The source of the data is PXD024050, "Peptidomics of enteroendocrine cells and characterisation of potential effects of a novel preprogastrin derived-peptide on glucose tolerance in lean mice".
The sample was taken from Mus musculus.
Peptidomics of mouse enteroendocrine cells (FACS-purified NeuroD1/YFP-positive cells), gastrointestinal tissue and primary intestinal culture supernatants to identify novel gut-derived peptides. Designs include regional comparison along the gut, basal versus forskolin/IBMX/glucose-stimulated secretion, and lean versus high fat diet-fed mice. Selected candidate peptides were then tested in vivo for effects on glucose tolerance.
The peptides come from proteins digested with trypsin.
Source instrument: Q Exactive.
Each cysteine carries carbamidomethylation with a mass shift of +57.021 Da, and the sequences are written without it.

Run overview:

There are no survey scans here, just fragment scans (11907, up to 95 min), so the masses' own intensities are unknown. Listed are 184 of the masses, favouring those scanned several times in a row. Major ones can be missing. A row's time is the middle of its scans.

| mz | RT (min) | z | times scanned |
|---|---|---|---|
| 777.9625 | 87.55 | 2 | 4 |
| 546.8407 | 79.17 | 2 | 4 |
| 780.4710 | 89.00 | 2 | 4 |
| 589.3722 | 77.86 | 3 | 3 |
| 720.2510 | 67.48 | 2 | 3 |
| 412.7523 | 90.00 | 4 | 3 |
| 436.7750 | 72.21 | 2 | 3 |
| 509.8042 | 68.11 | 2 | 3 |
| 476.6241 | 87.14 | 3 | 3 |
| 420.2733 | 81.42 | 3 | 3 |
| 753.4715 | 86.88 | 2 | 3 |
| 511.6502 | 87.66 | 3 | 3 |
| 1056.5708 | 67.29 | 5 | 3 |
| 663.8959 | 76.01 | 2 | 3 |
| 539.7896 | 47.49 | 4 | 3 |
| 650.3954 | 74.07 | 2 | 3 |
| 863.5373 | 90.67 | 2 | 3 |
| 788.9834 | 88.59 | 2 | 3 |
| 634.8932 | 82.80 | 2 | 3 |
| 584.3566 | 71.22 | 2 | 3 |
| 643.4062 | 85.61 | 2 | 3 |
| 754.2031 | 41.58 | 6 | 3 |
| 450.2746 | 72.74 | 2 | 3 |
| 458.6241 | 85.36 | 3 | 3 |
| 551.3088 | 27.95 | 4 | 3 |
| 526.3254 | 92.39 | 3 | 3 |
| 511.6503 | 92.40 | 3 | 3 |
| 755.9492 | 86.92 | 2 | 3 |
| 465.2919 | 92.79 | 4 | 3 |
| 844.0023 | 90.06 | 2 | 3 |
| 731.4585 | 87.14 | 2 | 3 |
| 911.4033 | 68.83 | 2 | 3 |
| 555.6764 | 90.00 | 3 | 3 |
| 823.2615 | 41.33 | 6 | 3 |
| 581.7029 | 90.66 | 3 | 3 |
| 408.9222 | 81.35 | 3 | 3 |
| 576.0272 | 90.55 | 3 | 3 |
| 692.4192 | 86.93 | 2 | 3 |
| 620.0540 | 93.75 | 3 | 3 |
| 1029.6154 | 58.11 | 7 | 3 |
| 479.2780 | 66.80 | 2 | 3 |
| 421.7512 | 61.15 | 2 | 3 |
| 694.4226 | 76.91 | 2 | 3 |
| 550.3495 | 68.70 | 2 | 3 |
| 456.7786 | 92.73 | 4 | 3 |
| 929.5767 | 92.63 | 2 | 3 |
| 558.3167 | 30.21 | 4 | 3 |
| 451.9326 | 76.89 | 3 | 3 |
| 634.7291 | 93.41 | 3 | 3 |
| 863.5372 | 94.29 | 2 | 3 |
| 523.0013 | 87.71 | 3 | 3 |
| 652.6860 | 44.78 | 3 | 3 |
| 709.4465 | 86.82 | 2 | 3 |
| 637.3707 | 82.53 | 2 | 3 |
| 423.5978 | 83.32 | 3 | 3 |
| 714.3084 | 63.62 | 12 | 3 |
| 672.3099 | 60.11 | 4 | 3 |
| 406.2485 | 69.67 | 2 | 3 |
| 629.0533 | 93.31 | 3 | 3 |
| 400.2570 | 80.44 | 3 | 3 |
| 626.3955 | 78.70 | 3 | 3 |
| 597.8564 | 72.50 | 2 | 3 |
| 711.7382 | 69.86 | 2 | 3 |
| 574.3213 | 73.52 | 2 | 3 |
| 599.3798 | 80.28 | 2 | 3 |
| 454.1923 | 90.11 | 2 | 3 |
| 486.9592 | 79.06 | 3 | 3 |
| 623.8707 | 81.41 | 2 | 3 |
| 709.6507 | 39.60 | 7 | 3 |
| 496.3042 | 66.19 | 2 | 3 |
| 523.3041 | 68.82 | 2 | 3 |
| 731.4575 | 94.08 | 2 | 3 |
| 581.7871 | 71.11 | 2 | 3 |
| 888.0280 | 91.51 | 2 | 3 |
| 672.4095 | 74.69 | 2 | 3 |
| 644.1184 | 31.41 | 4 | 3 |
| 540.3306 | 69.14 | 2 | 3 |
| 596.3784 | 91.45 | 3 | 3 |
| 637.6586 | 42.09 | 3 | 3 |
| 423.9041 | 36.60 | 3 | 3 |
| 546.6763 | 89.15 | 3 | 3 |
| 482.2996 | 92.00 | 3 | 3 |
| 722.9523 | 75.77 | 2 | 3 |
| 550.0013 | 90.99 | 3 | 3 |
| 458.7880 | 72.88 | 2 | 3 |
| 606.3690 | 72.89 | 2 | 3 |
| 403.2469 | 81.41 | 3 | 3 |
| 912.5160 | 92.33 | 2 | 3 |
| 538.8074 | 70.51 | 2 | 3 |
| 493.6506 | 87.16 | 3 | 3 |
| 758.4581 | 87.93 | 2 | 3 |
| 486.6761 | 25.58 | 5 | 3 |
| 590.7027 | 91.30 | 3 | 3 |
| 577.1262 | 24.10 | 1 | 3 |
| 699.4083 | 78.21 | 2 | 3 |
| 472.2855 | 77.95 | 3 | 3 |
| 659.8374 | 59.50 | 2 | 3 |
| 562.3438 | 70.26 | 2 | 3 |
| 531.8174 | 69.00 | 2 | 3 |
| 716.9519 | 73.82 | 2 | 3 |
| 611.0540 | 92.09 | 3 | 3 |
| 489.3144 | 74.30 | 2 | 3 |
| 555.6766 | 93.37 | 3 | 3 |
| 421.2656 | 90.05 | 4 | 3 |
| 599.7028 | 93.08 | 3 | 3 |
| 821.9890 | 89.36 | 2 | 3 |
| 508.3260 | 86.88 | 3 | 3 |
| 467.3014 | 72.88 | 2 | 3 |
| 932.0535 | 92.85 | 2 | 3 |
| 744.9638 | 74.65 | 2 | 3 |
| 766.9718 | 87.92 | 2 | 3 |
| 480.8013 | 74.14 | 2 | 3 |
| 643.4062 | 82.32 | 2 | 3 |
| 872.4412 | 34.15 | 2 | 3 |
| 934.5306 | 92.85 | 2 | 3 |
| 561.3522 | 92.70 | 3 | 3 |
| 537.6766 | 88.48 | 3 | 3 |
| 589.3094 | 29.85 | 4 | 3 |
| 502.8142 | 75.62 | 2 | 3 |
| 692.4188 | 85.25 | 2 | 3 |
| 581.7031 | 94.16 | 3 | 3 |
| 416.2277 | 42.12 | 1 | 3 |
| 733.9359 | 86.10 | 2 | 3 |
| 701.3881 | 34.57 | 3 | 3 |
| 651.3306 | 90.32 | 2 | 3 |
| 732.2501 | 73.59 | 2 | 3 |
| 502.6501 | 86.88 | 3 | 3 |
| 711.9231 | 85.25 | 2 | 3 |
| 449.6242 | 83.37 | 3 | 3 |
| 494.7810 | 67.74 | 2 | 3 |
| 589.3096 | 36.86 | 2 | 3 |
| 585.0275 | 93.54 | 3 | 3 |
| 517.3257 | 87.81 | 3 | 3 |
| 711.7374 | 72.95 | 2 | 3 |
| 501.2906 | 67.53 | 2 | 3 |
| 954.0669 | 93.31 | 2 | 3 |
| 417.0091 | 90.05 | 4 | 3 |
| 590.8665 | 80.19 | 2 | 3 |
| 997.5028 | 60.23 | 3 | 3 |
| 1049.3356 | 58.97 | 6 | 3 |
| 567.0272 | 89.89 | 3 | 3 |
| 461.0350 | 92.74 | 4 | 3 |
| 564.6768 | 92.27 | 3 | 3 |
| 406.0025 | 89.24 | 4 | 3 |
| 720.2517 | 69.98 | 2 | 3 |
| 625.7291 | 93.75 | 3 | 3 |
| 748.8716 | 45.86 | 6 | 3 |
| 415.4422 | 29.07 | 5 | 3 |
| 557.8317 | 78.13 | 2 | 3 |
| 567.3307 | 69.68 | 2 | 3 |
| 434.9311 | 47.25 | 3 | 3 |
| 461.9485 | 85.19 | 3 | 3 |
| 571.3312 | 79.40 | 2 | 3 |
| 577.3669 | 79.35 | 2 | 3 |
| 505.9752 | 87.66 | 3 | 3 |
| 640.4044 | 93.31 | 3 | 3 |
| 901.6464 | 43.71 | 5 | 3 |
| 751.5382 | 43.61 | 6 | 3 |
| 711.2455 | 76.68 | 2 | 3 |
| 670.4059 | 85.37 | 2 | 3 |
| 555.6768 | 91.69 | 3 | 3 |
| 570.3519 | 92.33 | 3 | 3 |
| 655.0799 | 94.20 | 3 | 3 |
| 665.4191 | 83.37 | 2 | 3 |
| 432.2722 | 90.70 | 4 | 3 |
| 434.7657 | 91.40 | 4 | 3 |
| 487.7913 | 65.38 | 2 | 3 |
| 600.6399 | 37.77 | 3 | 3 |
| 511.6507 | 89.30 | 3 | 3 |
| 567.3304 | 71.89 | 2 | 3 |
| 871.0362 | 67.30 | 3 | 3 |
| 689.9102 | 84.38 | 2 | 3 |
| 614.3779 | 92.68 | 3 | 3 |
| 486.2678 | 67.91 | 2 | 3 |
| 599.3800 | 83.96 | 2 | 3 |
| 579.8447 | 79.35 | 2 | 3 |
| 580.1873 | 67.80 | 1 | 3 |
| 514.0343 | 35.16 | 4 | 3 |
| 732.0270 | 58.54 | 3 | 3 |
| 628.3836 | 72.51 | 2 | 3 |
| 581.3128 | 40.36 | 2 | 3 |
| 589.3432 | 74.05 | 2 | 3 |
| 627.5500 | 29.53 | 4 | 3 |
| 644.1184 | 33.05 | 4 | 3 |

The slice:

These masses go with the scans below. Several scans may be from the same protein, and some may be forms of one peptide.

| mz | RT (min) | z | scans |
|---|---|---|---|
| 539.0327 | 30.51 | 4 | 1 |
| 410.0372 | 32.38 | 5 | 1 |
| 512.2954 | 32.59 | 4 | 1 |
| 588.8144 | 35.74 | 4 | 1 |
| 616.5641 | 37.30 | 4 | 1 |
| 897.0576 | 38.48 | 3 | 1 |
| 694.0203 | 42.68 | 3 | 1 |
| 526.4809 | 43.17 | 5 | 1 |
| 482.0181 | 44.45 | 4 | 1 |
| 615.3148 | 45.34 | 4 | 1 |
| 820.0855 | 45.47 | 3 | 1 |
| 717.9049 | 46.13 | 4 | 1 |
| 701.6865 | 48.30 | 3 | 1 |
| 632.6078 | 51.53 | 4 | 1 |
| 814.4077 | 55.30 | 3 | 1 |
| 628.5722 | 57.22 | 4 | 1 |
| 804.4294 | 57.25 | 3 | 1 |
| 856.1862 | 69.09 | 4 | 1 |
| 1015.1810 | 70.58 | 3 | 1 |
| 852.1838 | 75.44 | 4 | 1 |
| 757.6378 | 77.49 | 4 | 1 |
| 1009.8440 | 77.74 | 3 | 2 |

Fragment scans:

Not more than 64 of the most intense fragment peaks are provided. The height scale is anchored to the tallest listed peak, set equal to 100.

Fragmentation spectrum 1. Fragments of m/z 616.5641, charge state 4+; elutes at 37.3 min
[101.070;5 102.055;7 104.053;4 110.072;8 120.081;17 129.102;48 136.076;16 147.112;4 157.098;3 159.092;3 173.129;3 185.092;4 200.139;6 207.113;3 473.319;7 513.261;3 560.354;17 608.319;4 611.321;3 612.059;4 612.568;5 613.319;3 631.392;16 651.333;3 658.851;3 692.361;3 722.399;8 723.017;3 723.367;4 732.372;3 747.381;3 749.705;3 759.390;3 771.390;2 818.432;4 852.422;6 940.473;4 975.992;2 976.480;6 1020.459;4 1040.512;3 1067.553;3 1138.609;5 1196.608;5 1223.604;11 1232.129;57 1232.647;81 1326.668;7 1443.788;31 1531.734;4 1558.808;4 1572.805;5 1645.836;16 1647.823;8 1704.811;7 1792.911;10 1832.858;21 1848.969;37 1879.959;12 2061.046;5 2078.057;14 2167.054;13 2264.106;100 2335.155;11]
Proposed peptides:
* KAPSEASFSDVRLEEGEASGLRK, 90%
Peak annotations:
2264.106: y21
1232.129: p^2
129.102: y1-18
1443.788: y13
1832.858: b17
560.354: y5
120.081: Imm-F
631.392: y6
1645.836: y15
2167.054: y20
1879.959: y17
2335.155: y22
1792.911: y16
722.399: y13^2
473.319: y4
102.055: Imm-E
852.422: b16^2
200.139: b2
185.092: internal PS
147.112: y1
1020.459: b10
1558.808: y14
612.059: p-18^4
940.473: y17^2
723.017: y20^3
157.098: internal PS-28
513.261: b5
759.390: b14^2
1040.512: y19^2
975.992: y18^2
771.390: y14-17^2

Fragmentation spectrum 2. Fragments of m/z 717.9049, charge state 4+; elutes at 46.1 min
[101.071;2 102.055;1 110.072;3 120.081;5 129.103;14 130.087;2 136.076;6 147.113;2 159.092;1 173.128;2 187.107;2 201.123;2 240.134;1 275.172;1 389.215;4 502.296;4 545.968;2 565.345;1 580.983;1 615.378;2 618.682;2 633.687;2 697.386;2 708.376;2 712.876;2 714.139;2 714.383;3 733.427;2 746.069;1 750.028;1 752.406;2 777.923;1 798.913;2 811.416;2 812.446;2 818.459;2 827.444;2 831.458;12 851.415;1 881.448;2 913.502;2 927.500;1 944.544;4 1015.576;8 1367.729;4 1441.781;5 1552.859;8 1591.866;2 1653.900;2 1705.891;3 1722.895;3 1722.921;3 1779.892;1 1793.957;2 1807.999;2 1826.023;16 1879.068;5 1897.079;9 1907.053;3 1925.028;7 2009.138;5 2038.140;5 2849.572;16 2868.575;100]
Proposed peptides:
* GQRELIIGDRQTGKTSIAIDTIINQK, 99%
Peak annotations:
2868.575: p
129.103: y1-18
831.458: y7
1552.859: b14
1015.576: y9
1925.028: b18
2038.140: b19
502.296: y4
944.544: y8
1367.729: b12
389.215: y3
1907.053: b18-18
1722.921: b16-18
712.876: b13^2
101.071: Imm-Q
147.113: y1
615.378: y5
827.444: b15^2
618.682: b17^3
818.459: b15-18^2
697.386: b6
1653.900: b15
130.087: y1-17
275.172: y2
102.055: Imm-E
580.983: b16^3
927.500: b17^2

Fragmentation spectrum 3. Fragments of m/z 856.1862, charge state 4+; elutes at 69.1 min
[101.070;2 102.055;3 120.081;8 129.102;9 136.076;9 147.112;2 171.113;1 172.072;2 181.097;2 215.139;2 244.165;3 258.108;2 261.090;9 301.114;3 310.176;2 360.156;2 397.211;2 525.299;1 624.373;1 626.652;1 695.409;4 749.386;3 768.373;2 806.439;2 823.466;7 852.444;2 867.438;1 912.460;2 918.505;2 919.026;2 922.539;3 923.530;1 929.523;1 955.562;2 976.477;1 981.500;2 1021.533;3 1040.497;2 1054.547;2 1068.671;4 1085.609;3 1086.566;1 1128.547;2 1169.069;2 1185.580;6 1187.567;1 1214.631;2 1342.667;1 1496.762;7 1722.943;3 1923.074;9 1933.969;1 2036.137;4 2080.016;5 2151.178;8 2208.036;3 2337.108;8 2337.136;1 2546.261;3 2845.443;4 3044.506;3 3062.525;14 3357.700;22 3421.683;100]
Proposed peptides:
* (ac)-AM(ox)VSEFLKQARFLENQEQEYVQAVKSYK, 90%
Peak annotations:
3062.525: y25
136.076: Imm-Y
129.102: y1-18
261.090: b2
2337.108: b19
120.081: Imm-F
823.466: y7
2080.016: b17
695.409: y6
922.539: y8
1085.609: y9
1021.533: y25^3
102.055: Imm-E
3044.506: y25-18
2208.036: b18
1054.547: y26^3
310.176: y2
360.156: b3
1214.631: y10
147.112: y1
101.070: Imm-Q
1169.069: b19^2
397.211: y3
806.439: y7-17
1040.497: b17^2
624.373: y5
525.299: y4
1933.969: b16-17
Probably co-isolated: LKLGEIVTTIPTIGFNVETVEYK (3+), giving y6 768.373, b10 1068.671, y10 1185.580, y13 1496.762

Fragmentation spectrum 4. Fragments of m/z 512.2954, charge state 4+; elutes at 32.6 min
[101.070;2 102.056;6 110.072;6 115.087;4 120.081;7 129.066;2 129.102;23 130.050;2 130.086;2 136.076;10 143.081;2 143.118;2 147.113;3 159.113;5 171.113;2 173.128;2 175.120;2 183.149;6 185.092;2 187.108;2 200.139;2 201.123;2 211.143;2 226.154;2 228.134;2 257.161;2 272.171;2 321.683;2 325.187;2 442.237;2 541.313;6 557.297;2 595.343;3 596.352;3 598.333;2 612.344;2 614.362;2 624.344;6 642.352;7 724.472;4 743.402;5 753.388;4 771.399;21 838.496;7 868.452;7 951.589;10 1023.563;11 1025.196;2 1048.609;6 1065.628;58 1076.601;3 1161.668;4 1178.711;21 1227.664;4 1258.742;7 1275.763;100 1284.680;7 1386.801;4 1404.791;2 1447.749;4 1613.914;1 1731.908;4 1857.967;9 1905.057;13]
Proposed peptides:
* GVREVTEPLNLNPAKRPR, 99%
Peak annotations:
1275.763: y11
1065.628: y9
129.102: a2
1178.711: y10
771.399: b7
951.589: y8
1258.742: y11-17
642.352: b6
868.452: b8
838.496: y7
541.313: b5
183.149: internal PL-28
1048.609: y9-17
624.344: b6-18
102.056: Imm-E
743.402: a7
1386.801: y12-18
753.388: b7-18
724.472: y6
1161.668: y10-17
211.143: internal PL
442.237: b4
614.362: a6
1404.791: y12
325.187: internal PLN
173.128: internal VT-28
228.134: internal LN
175.120: y1
201.123: internal VT
200.139: internal AK
272.171: y2
321.683: b6^2

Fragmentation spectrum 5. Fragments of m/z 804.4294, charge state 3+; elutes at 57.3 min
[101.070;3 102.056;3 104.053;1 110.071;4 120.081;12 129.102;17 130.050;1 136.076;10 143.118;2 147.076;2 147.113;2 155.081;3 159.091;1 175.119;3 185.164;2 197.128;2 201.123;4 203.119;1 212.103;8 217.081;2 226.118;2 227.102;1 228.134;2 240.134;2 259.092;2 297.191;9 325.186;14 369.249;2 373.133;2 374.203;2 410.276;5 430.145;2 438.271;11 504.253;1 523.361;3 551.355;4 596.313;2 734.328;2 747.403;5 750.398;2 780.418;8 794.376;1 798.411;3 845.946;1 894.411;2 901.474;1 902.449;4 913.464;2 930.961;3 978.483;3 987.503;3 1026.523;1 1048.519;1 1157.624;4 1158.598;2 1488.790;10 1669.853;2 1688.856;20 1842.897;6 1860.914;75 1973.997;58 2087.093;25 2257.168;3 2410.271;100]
Proposed peptides:
* PGGLLLGDEAPNFEANTTIGRIR, 99%
Peak annotations:
1860.914: y17
1973.997: y18
2087.093: y19
1688.856: y15
325.186: b4
120.081: Imm-F
438.271: b5
1488.790: y13
297.191: a4
780.418: y14^2
212.103: b3
1842.897: y17-18
410.276: a5
902.449: y16^2
551.355: b6
930.961: y17^2
102.056: Imm-E
175.119: y1
523.361: a6
987.503: y18^2
155.081: b2
228.134: internal GGL
373.133: internal GDEA

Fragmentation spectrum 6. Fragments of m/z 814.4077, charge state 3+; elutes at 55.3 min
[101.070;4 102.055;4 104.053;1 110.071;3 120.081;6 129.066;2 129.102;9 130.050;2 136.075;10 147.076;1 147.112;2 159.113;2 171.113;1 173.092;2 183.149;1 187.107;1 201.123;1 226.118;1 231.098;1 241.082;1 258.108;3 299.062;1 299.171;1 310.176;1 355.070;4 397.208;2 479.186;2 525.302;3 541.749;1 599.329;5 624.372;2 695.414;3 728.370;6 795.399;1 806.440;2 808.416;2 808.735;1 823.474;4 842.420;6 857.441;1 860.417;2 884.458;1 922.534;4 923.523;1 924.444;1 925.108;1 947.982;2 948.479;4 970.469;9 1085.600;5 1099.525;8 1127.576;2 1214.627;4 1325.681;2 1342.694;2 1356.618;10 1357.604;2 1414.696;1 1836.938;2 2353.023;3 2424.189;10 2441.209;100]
Relative to scan 3, the neutral mass is about 980.51 Da lighter. Shared peaks include scan 3's y3, y4, y5, y6, y7, y8, y9 and y10. Shifted by that mass: scan 3's b17 to 1099.525 (b9 here), b19 to 1356.618 (b11 here).
Proposed peptides:
* (pyro)-QARFLENQEQEYVQAVKSYK, 99%
Peak annotations:
2441.209: p
136.075: Imm-Y
1356.618: b11
129.102: y1-18
970.469: b8
1099.525: b9
120.081: Imm-F
728.370: b6
842.420: b7
1085.600: y9
599.329: b5
823.474: y7
922.534: y8
101.070: Imm-Q
102.055: Imm-E
1214.627: y10
525.302: y4
695.414: y6
147.112: y1
806.440: y7-17
397.208: y3
1325.681: y11-17
624.372: y5
808.416: p-18^3
1342.694: y11
147.076: y2-17^2
310.176: y2
299.171: internal VQA
541.749: b9-17^2
808.735: p-17^3

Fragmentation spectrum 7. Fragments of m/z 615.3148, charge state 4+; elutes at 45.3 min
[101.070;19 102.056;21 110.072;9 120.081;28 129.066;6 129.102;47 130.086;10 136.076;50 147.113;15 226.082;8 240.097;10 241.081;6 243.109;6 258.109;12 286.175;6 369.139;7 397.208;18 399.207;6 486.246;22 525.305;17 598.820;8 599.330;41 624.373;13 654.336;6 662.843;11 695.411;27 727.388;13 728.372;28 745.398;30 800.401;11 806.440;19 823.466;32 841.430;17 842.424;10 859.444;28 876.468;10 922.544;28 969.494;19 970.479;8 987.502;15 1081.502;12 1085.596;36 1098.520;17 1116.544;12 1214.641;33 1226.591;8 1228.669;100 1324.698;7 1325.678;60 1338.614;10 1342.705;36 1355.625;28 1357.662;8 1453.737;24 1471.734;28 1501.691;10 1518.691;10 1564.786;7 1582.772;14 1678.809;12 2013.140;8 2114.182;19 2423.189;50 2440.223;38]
Against scan 6, the neutral mass is about 17.03 Da heavier. Shared peaks include scan 6's y4, y5, y6, y7, y8, y9, y10 and y11. Shifted by that mass: that scan's b6 to 745.398, b7 to 859.444, b8 to 987.502, b9 to 1116.544.
Proposed peptides:
* QARFLENQEQEYVQAVKSYK, 99%
Peak annotations:
1325.678: y11-17
136.076: Imm-Y
129.102: y1-18
599.330: b5-17
1342.705: y11
1085.596: y9
1214.641: y10
823.466: y7
745.398: b6
1355.625: b11-18
922.544: y8
1471.734: y12
859.444: b7
120.081: Imm-F
728.372: b6-17
695.411: y6
1453.737: y12-18
486.246: b4-17
102.056: Imm-E
101.070: a1
969.494: b8-18
806.440: y7-17
397.208: y3
1098.520: b9-18
841.430: b7-18
525.305: y4
987.502: b8
147.113: y1
1582.772: y13-17
624.373: y5
727.388: b6-18
258.109: internal QE
1116.544: b9
662.843: y11-18^2
800.401: y13^2
842.424: b7-17
1518.691: b12-18
240.097: internal QE-18
130.086: y1-17
1226.591: b10-18
598.820: y10-18^2
970.479: b8-17
1324.698: y11-18
243.109: internal NQ

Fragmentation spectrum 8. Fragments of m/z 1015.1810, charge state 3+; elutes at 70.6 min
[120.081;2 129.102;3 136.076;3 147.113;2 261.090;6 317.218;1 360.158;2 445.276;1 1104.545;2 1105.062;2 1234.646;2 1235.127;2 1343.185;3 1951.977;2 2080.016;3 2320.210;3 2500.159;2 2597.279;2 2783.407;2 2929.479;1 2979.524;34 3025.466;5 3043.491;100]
Compared with scan 3, the neutral mass is about 378.19 Da lighter. Shared peaks include scan 3's b2, b3, b17 and y1. Moved by the same mass: that scan's y6 to 317.218 (y3 here), y7 to 445.276 (y4 here).
Proposed peptides:
* (ac)-AM(ox)VSEFLKQARFLENQEQEYVQAVK, 90%
Peak annotations:
261.090: b2
136.076: Imm-Y
2080.016: b17
129.102: y1-18
360.158: b3
1104.545: b18^2
1951.977: y16
2783.407: y23
120.081: Imm-F
2500.159: b20
147.113: y1
1234.646: y20^2
317.218: y3
445.276: y4

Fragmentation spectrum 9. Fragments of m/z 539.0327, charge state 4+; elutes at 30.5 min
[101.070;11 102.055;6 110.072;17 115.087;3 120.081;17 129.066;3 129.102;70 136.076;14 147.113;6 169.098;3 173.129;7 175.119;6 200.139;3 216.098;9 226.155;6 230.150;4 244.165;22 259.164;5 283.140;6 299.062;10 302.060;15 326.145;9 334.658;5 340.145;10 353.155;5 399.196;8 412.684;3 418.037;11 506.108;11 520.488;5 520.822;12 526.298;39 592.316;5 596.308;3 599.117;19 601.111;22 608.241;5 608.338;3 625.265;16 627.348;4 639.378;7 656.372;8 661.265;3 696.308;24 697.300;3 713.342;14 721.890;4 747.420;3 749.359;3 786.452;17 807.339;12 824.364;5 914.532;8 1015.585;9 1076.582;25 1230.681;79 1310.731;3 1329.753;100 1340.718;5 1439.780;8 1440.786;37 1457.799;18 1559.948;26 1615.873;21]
Proposed peptides:
* SQHTGNAQVSQTKFLPNAPK, 99%
Peak annotations:
1329.753: y12
1230.681: y11
129.102: y1-18
526.298: y5
1440.786: y13-17
696.308: b7
244.165: y2
1457.799: y13
786.452: y7
120.081: Imm-F
110.072: Imm-H
625.265: b6
807.339: b8-17
101.070: Imm-Q
340.145: b7-17^2
216.098: b2
1015.585: y9
1439.780: y13-18
656.372: y12-18^2
914.532: y8
639.378: y6
147.113: y1
226.155: y2-18
283.140: internal PNA
353.155: b3
608.241: b6-17
824.364: b8
230.150: internal TK
412.684: b8^2
749.359: b14-17^2
169.098: internal AP

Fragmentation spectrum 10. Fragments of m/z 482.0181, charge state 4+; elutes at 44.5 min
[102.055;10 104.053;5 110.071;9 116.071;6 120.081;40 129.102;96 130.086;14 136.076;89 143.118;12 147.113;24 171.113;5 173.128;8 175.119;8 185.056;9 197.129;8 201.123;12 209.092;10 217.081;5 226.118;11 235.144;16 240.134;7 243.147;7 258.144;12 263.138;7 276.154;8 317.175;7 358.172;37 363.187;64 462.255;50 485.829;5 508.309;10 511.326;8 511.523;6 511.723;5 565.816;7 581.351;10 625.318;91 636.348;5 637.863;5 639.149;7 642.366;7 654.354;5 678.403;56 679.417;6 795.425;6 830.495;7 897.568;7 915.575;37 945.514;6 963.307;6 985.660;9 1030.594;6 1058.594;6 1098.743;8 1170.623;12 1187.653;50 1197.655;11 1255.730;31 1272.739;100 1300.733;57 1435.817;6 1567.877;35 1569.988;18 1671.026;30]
Proposed peptides:
* NKDIRKFLDGIYVSEK, 99%
Peak annotations:
1272.739: a11
129.102: y1-18
625.318: y5
136.076: Imm-Y
363.187: y3
1300.733: b11
1187.653: b10
462.255: y4
120.081: Imm-F
358.172: b3
1567.877: y13
147.113: y1
235.144: internal YV-28
130.086: y1-17
258.144: y2-18
143.118: internal GI-28
226.118: b2-17
508.309: b8^2
102.055: Imm-E
276.154: y2
243.147: b2
642.366: b11-17^2
263.138: internal YV
565.816: b9^2
795.425: y7
217.081: internal SE
171.113: internal GI

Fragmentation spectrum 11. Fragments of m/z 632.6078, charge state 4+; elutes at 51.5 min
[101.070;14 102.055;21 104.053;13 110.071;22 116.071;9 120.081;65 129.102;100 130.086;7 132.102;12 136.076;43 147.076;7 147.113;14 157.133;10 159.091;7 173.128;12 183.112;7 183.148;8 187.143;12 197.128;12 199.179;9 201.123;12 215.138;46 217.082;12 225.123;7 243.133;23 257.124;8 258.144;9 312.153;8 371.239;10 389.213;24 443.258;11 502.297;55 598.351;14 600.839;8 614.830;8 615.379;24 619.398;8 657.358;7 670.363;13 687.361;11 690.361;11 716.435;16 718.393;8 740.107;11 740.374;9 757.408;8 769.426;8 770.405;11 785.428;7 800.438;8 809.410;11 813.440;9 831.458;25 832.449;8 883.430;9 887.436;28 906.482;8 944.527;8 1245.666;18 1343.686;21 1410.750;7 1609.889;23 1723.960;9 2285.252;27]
Relative to scan 2, the neutral mass is about 341.19 Da lighter. The peaks in common include that scan's y1, y3, y4, y5, y7 and y8.
Proposed peptides:
* ELIIGDRQTGKTSIAIDTIINQK, 90%
Peak annotations:
129.102: y1-18
502.297: y4
215.138: a2
2285.252: y21
831.458: y7
615.379: y5
389.213: y3
243.133: b2
102.055: a1
716.435: y6
147.113: y1
598.351: y5-17
101.070: Imm-Q
813.440: y7-18
258.144: y2-17
906.482: b17^2
944.527: y8
225.123: b2-18
130.086: y1-17

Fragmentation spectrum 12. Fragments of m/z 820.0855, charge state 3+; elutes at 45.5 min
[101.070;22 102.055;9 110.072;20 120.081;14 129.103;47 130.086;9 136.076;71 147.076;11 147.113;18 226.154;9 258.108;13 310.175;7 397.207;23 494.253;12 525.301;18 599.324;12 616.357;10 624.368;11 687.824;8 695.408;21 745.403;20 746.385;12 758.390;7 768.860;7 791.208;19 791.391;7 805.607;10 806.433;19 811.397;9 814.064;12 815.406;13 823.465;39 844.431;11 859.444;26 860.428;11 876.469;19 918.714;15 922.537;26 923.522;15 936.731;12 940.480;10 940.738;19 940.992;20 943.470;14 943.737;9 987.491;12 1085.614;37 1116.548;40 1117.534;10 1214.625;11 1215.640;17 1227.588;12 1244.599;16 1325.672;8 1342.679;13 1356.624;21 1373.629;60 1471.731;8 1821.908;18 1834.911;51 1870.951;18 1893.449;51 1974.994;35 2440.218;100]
The same neutral mass as scan 7, at another charge and at about the same time. Shared peaks include that scan's y5, y6, y7, y8, y9, y10, y11 and y12.
Proposed peptides:
* QARFLENQEQEYVQAVKSYK, 99%
Peak annotations:
136.076: Imm-Y
1373.629: b11
129.103: y1-18
1116.548: b9
823.465: y7
1085.614: y9
859.444: b7
922.537: y8
397.207: y3
101.070: a1
695.408: y6
1356.624: b11-17
745.403: b6
806.433: y7-17
525.301: y4
147.113: y1
1244.599: b10
120.081: Imm-F
258.108: internal QE
1342.679: y11
599.324: b5-17
814.064: p-18^3
987.491: b8
1227.588: b10-17
494.253: b8^2
624.368: y5
1214.625: y10
147.076: y2-17^2
616.357: b5
102.055: Imm-E
130.086: y1-17
1325.672: y11-17
1471.731: y12
768.860: b12^2
791.391: y13-18^2
310.175: y2

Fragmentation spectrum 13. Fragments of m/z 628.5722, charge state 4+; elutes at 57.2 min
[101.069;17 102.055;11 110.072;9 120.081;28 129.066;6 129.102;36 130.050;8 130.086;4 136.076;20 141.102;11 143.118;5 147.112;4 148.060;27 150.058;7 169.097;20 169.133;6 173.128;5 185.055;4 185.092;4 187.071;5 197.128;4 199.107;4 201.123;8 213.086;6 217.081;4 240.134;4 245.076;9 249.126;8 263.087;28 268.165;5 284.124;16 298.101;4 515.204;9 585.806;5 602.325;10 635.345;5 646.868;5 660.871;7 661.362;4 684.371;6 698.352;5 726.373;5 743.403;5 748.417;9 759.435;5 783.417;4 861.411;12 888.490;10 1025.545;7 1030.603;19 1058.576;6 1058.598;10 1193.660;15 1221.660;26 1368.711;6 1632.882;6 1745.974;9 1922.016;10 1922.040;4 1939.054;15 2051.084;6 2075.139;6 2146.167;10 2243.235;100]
Proposed peptides:
* DIRKFLDGIYVSEKGTVQQADE, 90%
Peak annotations:
120.081: Imm-F
263.087: y2
148.060: y1
1221.660: b10
136.076: Imm-Y
1030.603: a9
101.069: Imm-Q
1193.660: a10
102.055: Imm-E
888.490: b7
602.325: b10-18^2
1058.598: b9
245.076: y2-18
130.050: y1-18
201.123: a2
1025.545: b18^2
660.871: b11^2
1922.040: b17

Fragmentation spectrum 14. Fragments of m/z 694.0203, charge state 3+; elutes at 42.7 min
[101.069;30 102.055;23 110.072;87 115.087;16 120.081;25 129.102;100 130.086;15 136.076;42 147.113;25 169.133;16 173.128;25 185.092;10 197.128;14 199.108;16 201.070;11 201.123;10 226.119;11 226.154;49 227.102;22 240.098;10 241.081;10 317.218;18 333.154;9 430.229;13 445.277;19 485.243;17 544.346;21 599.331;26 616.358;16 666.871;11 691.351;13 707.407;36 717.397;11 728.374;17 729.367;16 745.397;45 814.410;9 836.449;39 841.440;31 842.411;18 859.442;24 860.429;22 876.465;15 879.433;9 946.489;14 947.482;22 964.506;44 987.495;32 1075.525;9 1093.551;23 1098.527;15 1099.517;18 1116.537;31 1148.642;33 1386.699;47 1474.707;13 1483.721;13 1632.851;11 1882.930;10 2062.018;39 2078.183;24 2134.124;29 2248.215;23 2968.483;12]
Relative to scan 7, the neutral mass is about 378.19 Da lighter. Shared peaks include scan 7's b6, b7, b8, b9 and y1. Shifted by that mass: scan 7's y6 to 317.218 (y3 here), y7 to 445.277 (y4 here), y8 to 544.346 (y5 here), y9 to 707.407 (y6 here), y10 to 836.449 (y7 here).
Proposed peptides:
* QARFLENQEQEYVQAVK, 99%
Peak annotations:
129.102: y1-18
745.397: b6
964.506: y8
136.076: Imm-Y
836.449: y7
707.407: y6
987.495: b8
1116.537: b9
841.440: b7-18
101.069: a1
599.331: b5-17
120.081: Imm-F
147.113: y1
859.442: b7
102.055: Imm-E
1093.551: y9
947.482: y8-17
544.346: y5
445.277: y4
1099.517: b9-17
842.411: b7-17
317.218: y3
728.374: b6-17
485.243: b8-18^2
616.358: b5
130.086: y1-17
1098.527: b9-18
946.489: y8-18
430.229: b7^2

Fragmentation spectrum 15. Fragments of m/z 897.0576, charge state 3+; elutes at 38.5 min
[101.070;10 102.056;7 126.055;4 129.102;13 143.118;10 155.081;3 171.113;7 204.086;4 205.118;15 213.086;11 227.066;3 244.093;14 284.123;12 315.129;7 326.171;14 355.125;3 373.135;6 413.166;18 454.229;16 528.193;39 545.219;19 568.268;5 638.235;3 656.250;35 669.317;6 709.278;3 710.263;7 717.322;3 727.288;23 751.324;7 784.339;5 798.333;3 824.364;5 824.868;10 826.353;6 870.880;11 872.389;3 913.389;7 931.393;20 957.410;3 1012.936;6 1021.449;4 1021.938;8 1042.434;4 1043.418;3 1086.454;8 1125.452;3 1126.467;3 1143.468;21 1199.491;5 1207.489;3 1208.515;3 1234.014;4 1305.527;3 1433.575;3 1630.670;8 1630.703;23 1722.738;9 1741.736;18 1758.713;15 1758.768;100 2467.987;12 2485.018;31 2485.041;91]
Proposed peptides:
* DPIQKTDEETNTEEQPGEEDQAVS, 40%
Peak annotations:
1758.768: b15
2485.041: b22
528.193: internal PGEED
656.250: internal PGEEDQ
1630.703: b14
1143.468: b20^2
931.393: y9
1741.736: b15-17
413.166: internal PGEE
454.229: b4
205.118: y2
244.093: internal DQ
326.171: b3
284.123: internal PGE
2467.987: b22-17
870.880: b15-18^2
213.086: b2
101.070: Imm-Q
143.118: internal AV-28
751.324: b13^2
102.056: Imm-E
171.113: internal AV
315.129: internal DQA
913.389: y9-18
1012.936: b18-17^2
373.135: internal EDQ
1234.014: b22-18^2
1042.434: y10-17
1021.449: b18^2
355.125: internal EDQ-18
155.081: internal PG
1207.489: b21^2

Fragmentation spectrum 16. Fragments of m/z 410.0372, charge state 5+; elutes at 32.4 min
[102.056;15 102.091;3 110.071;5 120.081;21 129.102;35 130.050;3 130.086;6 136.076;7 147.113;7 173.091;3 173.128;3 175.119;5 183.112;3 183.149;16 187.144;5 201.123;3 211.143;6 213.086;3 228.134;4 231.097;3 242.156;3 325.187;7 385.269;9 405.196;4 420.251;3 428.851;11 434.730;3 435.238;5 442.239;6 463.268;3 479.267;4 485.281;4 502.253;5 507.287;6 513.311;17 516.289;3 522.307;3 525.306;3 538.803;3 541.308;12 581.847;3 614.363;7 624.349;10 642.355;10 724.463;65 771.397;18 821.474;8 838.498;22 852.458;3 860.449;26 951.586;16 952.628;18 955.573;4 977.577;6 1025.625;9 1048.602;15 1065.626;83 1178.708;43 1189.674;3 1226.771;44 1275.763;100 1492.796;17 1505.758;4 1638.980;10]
Same neutral mass as scan 4, at another charge and at about the same time. The peaks in common include that scan's b7, y1, y6, y7, y8, y9, y10 and y11.
Proposed peptides:
* GVREVTEPLNLNPAKRPR, 99%
Peak annotations:
1275.763: y11
1065.626: y9
724.463: y6
1178.708: y10
129.102: a2
838.498: y7
771.397: b7
513.311: a5
951.586: y8
183.149: internal PL-28
102.056: Imm-E
1048.602: y9-17
541.308: b5
624.349: b6-18
642.355: b6
821.474: y7-17
614.363: a6
325.187: internal PLN
442.239: b4
211.143: internal PL
175.119: y1
228.134: internal LN
231.097: internal TE
183.112: internal VT-18
201.123: internal VT
242.156: y6^3
173.128: internal VT-28
434.730: b8^2
213.086: internal TE-18

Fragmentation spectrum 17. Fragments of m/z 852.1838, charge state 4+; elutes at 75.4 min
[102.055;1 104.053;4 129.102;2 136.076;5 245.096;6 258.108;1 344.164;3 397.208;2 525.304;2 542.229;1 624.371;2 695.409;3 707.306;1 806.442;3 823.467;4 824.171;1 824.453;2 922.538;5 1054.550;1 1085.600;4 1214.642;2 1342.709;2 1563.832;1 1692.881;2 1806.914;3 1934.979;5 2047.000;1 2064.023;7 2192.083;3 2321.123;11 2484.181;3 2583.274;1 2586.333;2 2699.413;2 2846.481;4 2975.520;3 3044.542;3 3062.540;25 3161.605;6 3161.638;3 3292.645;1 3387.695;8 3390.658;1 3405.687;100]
Relative to scan 3, this peptide measures about 16.01 Da lighter. Shared peaks include that scan's y5, y6, y7, y8, y9, y10, y25 and y26^3. Shifted by that mass: scan 3's b17 to 2064.023, b19 to 2321.123.
Proposed peptides:
* (ac)-AMVSEFLKQARFLENQEQEYVQAVKSYK, 99%
Peak annotations:
3062.540: y25
2321.123: b19
2064.023: b17
245.096: b2
136.076: Imm-Y
922.538: y8
1934.979: b16
104.053: Imm-M
1085.600: y9
823.467: y7
2846.481: y23
3161.638: y26
695.409: y6
1806.914: b15
2192.083: b18
344.164: b3
2975.520: y24
806.442: y7-17
2484.181: b20
3044.542: y25-18
1214.642: y10
1692.881: b14
525.304: y4
397.208: y3
129.102: y1-18
1342.709: y11
624.371: y5
2586.333: y21
2699.413: y22
3292.645: y27
1563.832: b13
542.229: b5-18
2047.000: b17-17
102.055: Imm-E
707.306: b6
258.108: internal QE
1054.550: y26^3
2583.274: b21

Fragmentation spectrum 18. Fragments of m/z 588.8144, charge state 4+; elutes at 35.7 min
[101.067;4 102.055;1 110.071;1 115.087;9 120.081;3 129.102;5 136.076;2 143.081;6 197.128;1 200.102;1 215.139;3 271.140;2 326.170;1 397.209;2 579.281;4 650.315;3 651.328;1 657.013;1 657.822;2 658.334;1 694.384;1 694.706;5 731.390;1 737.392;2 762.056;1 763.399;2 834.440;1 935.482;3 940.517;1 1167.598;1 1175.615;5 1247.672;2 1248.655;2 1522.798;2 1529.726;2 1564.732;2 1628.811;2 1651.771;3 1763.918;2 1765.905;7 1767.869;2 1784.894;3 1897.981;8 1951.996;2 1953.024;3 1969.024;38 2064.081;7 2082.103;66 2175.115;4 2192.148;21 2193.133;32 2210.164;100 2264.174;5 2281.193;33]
Proposed peptides:
* AAQLAIRVTNPNARLRSEENE, 90%
Peak annotations:
2210.164: y19
2082.103: y18
1969.024: y17
2281.193: y20
2193.133: y19-17
2192.148: y19-18
115.087: a2
1897.981: y16
2064.081: y18-18
143.081: b2
694.706: y18^3
2264.174: y20-17
1784.894: y15
271.140: b3
1529.726: y13
1628.811: y14
1767.869: y15-17
737.392: y19^3
657.822: y11^2
1951.996: y17-17
200.102: internal AQ
102.055: Imm-E
657.013: y17^3

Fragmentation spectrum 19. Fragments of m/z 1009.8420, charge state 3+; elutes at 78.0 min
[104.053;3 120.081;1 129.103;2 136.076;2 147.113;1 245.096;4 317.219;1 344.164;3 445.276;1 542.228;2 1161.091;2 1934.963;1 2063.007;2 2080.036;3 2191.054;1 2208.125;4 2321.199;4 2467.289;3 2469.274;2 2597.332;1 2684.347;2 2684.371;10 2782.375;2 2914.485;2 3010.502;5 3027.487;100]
Relative to scan 8, the neutral mass is about 16.02 Da lighter. Recurring here: that scan's y1, y3 and y4.
Proposed peptides:
* (ac)-AMVSEFLKQARFLENQEQEYVQAVK, 99%
Peak annotations:
2684.371: y22
245.096: b2
2321.199: y19
2208.125: y18
2080.036: y17
104.053: Imm-M
344.164: b3
136.076: Imm-Y
129.103: y1-18
2782.375: b23
2063.007: y17-17
542.228: b5-18
2914.485: y24
120.081: Imm-F
2597.332: y21
147.113: y1
1934.963: b16
317.219: y3
445.276: y4

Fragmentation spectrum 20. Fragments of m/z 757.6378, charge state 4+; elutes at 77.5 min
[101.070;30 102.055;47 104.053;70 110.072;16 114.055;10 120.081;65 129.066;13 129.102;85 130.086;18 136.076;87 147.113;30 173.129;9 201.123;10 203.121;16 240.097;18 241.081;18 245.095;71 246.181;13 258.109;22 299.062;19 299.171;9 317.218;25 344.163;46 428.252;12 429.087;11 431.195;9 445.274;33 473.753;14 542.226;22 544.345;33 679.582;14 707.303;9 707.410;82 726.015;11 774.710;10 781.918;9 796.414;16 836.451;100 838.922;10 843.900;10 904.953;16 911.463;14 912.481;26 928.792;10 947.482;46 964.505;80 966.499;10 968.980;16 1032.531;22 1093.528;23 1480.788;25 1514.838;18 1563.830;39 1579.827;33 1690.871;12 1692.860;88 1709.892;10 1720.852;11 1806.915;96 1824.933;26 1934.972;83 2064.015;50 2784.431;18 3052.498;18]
Same neutral mass as scan 19, in a different charge state. Recurring here: scan 19's b2, b3, b16, y1, y3 and y4.
Proposed peptides:
* (ac)-AMVSEFLKQARFLENQEQEYVQAVK, 99%
Peak annotations:
836.451: y7
1806.915: b15
1692.860: b14
136.076: Imm-Y
129.102: y1-18
1934.972: b16
707.410: y6
964.505: y8
245.095: b2
104.053: Imm-M
120.081: Imm-F
2064.015: b17
102.055: Imm-E
344.163: b3
947.482: y8-17
1563.830: b13
445.274: y4
544.345: y5
147.113: y1
101.070: Imm-Q
317.218: y3
258.109: internal QE
542.226: b5-18
130.086: y1-17
240.097: internal QE-18
473.753: y8-18^2
246.181: y2
428.252: y4-17
114.055: b1
431.195: b4
707.303: b6
299.171: internal VQA

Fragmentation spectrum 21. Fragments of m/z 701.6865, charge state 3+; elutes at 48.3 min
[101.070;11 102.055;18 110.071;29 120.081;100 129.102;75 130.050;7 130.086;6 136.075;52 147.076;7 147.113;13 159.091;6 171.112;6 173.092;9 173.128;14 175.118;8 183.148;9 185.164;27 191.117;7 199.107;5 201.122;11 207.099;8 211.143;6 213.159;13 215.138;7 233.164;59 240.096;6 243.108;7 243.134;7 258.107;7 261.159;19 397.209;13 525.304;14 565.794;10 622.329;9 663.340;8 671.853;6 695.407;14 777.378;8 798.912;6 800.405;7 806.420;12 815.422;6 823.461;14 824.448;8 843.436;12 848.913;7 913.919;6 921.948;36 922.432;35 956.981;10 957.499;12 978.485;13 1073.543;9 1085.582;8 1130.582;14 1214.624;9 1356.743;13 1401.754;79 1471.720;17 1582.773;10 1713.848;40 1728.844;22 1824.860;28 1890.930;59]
Against scan 7, the neutral mass is about 355.19 Da lighter. Recurring here: that scan's y3, y4, y6, y7, y9, y10, y12 and y13^2.
Proposed peptides:
* FLENQEQEYVQAVKSYK, 99%
Peak annotations:
120.081: Imm-F
129.102: y1-18
233.164: a2
136.075: Imm-Y
1713.848: y14
921.948: y15^2
1824.860: y15-18
261.159: b2
102.055: Imm-E
1471.720: y12
695.407: y6
525.304: y4
823.461: y7
978.485: y16^2
147.113: y1
397.209: y3
101.070: Imm-Q
1582.773: y13-17
1214.624: y10
663.340: y11-17^2
1085.582: y9
215.138: internal LE-28
243.134: internal LE
243.108: internal NQ
258.107: internal QE
800.405: y13^2
848.913: y14-17^2
147.076: y2-17^2
671.853: y11^2
171.112: internal AV
130.086: y1-17
240.096: internal QE-18
199.107: y3^2

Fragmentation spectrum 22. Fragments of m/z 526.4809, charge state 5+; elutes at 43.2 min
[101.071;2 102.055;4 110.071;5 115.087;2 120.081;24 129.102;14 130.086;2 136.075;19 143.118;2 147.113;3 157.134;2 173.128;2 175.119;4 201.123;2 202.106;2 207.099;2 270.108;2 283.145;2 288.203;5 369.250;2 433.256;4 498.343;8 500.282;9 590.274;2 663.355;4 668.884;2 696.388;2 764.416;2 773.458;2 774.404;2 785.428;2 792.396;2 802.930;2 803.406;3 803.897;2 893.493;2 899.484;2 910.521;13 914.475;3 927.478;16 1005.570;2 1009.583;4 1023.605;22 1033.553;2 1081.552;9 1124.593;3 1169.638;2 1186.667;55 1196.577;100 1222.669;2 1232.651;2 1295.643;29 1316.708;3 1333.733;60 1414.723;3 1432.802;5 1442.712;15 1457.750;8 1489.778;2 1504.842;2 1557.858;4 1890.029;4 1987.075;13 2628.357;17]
Proposed peptides:
* RPPGREAYPGDVFYLHSRLLER, 98%
Peak annotations:
1196.577: b11
1333.733: y10
1186.667: y9
1295.643: b12
120.081: Imm-F
1023.605: y8
136.075: Imm-Y
927.478: b8
1442.712: b13
910.521: y7
1081.552: b10
110.071: Imm-H
1432.802: y11
175.119: y1
102.055: Imm-E
1414.723: a13
1316.708: y10-17
899.484: a8
1169.638: y9-17
270.108: internal PGD
773.458: y6
893.493: y7-17
764.416: b7
590.274: b11-17^2
802.930: y13^2

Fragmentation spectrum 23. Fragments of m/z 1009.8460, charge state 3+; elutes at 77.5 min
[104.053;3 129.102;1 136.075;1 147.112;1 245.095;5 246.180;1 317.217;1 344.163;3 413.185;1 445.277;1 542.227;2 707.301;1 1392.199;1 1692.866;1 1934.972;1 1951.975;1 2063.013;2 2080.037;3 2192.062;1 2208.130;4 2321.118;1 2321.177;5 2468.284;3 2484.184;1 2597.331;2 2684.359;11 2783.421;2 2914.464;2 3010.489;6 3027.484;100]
The same neutral mass as scan 20, at another charge and at about the same time. Shared peaks include scan 20's b3, b6, b14, b16, y1, y2, y3 and y4.
Proposed peptides:
* (ac)-AMVSEFLKQARFLENQEQEYVQAVK, 99%
Peak annotations:
2684.359: y22
245.095: b2
2208.130: y18
344.163: b3
2080.037: y17
104.053: Imm-M
2468.284: y20
2783.421: y23
542.227: b5-18
2597.331: y21
2914.464: y24
2063.013: y17-17
2321.118: b19
147.112: y1
136.075: Imm-Y
1951.975: y16
413.185: b4-18
129.102: y1-18
2192.062: b18
1692.866: b14
445.277: y4
246.180: y2
2484.184: b20
317.217: y3
1934.972: b16
707.301: b6

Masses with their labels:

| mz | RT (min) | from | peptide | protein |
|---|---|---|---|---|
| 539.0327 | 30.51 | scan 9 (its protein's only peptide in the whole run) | SQHTGNAQVSQTKFLPNAPK | Ddx1 (rests on one peptide) |
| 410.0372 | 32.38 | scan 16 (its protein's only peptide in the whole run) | GVREVTEPLNLNPAKRPR | Cmas (rests on one peptide) |
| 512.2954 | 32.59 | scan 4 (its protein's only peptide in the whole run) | GVREVTEPLNLNPAKRPR | Cmas (rests on one peptide) |
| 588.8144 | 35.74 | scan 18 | AAQLAIRVTNPNARLRSEENE | Rpl32 |
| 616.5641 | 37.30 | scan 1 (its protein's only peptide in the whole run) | KAPSEASFSDVRLEEGEASGLRK | Cog3 (rests on one peptide) |
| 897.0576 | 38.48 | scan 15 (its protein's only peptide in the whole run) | DPIQKTDEETNTEEQPGEEDQAVS (only a guess) | Defa34, if the peptide is right (rests on one peptide) |
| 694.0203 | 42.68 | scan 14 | QARFLENQEQEYVQAVK | Anxa1 |
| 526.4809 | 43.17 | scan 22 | RPPGREAYPGDVFYLHSRLLER | Atp5f1a |
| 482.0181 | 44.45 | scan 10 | NKDIRKFLDGIYVSEK | Rpl9 |
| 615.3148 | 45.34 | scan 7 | QARFLENQEQEYVQAVKSYK | Anxa1 |
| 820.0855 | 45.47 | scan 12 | QARFLENQEQEYVQAVKSYK | Anxa1 |
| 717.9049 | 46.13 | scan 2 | GQRELIIGDRQTGKTSIAIDTIINQK | Atp5f1a |
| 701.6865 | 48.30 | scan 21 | FLENQEQEYVQAVKSYK | Anxa1 |
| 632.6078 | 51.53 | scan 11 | ELIIGDRQTGKTSIAIDTIINQK | Atp5f1a |
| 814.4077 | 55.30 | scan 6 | (pyro)-QARFLENQEQEYVQAVKSYK | Anxa1 |
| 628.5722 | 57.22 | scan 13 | DIRKFLDGIYVSEKGTVQQADE | Rpl9 |
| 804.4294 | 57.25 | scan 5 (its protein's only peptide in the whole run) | PGGLLLGDEAPNFEANTTIGRIR | Prdx6 (rests on one peptide) |
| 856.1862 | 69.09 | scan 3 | (ac)-AM(ox)VSEFLKQARFLENQEQEYVQAVKSYK | Anxa1 |
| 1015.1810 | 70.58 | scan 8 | (ac)-AM(ox)VSEFLKQARFLENQEQEYVQAVK | Anxa1 |
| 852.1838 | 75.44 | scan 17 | (ac)-AMVSEFLKQARFLENQEQEYVQAVKSYK | Anxa1 |
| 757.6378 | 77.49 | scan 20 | (ac)-AMVSEFLKQARFLENQEQEYVQAVK | Anxa1 |
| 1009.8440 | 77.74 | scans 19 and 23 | (ac)-AMVSEFLKQARFLENQEQEYVQAVK | Anxa1 |

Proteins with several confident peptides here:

- Scans 2, 11 and 22: 3 peptides of ATP synthase F(1) complex subunit alpha, mitochondrial (Atp5f1a, Q03265). These scans cover residues 205-230 and 330-351 of its 553 residues.
- Scans 3, 6, 7, 8, 12, 14, 17, 19, 20, 21 and 23: 5 peptides of Annexin A1 (Anxa1, P10107). These scans cover residues 2-29 of its 346 residues.
- Scans 10 and 13: 2 peptides of Large ribosomal subunit protein uL6 (Rpl9, P51410). These scans cover residues 169-192 of its 192 residues.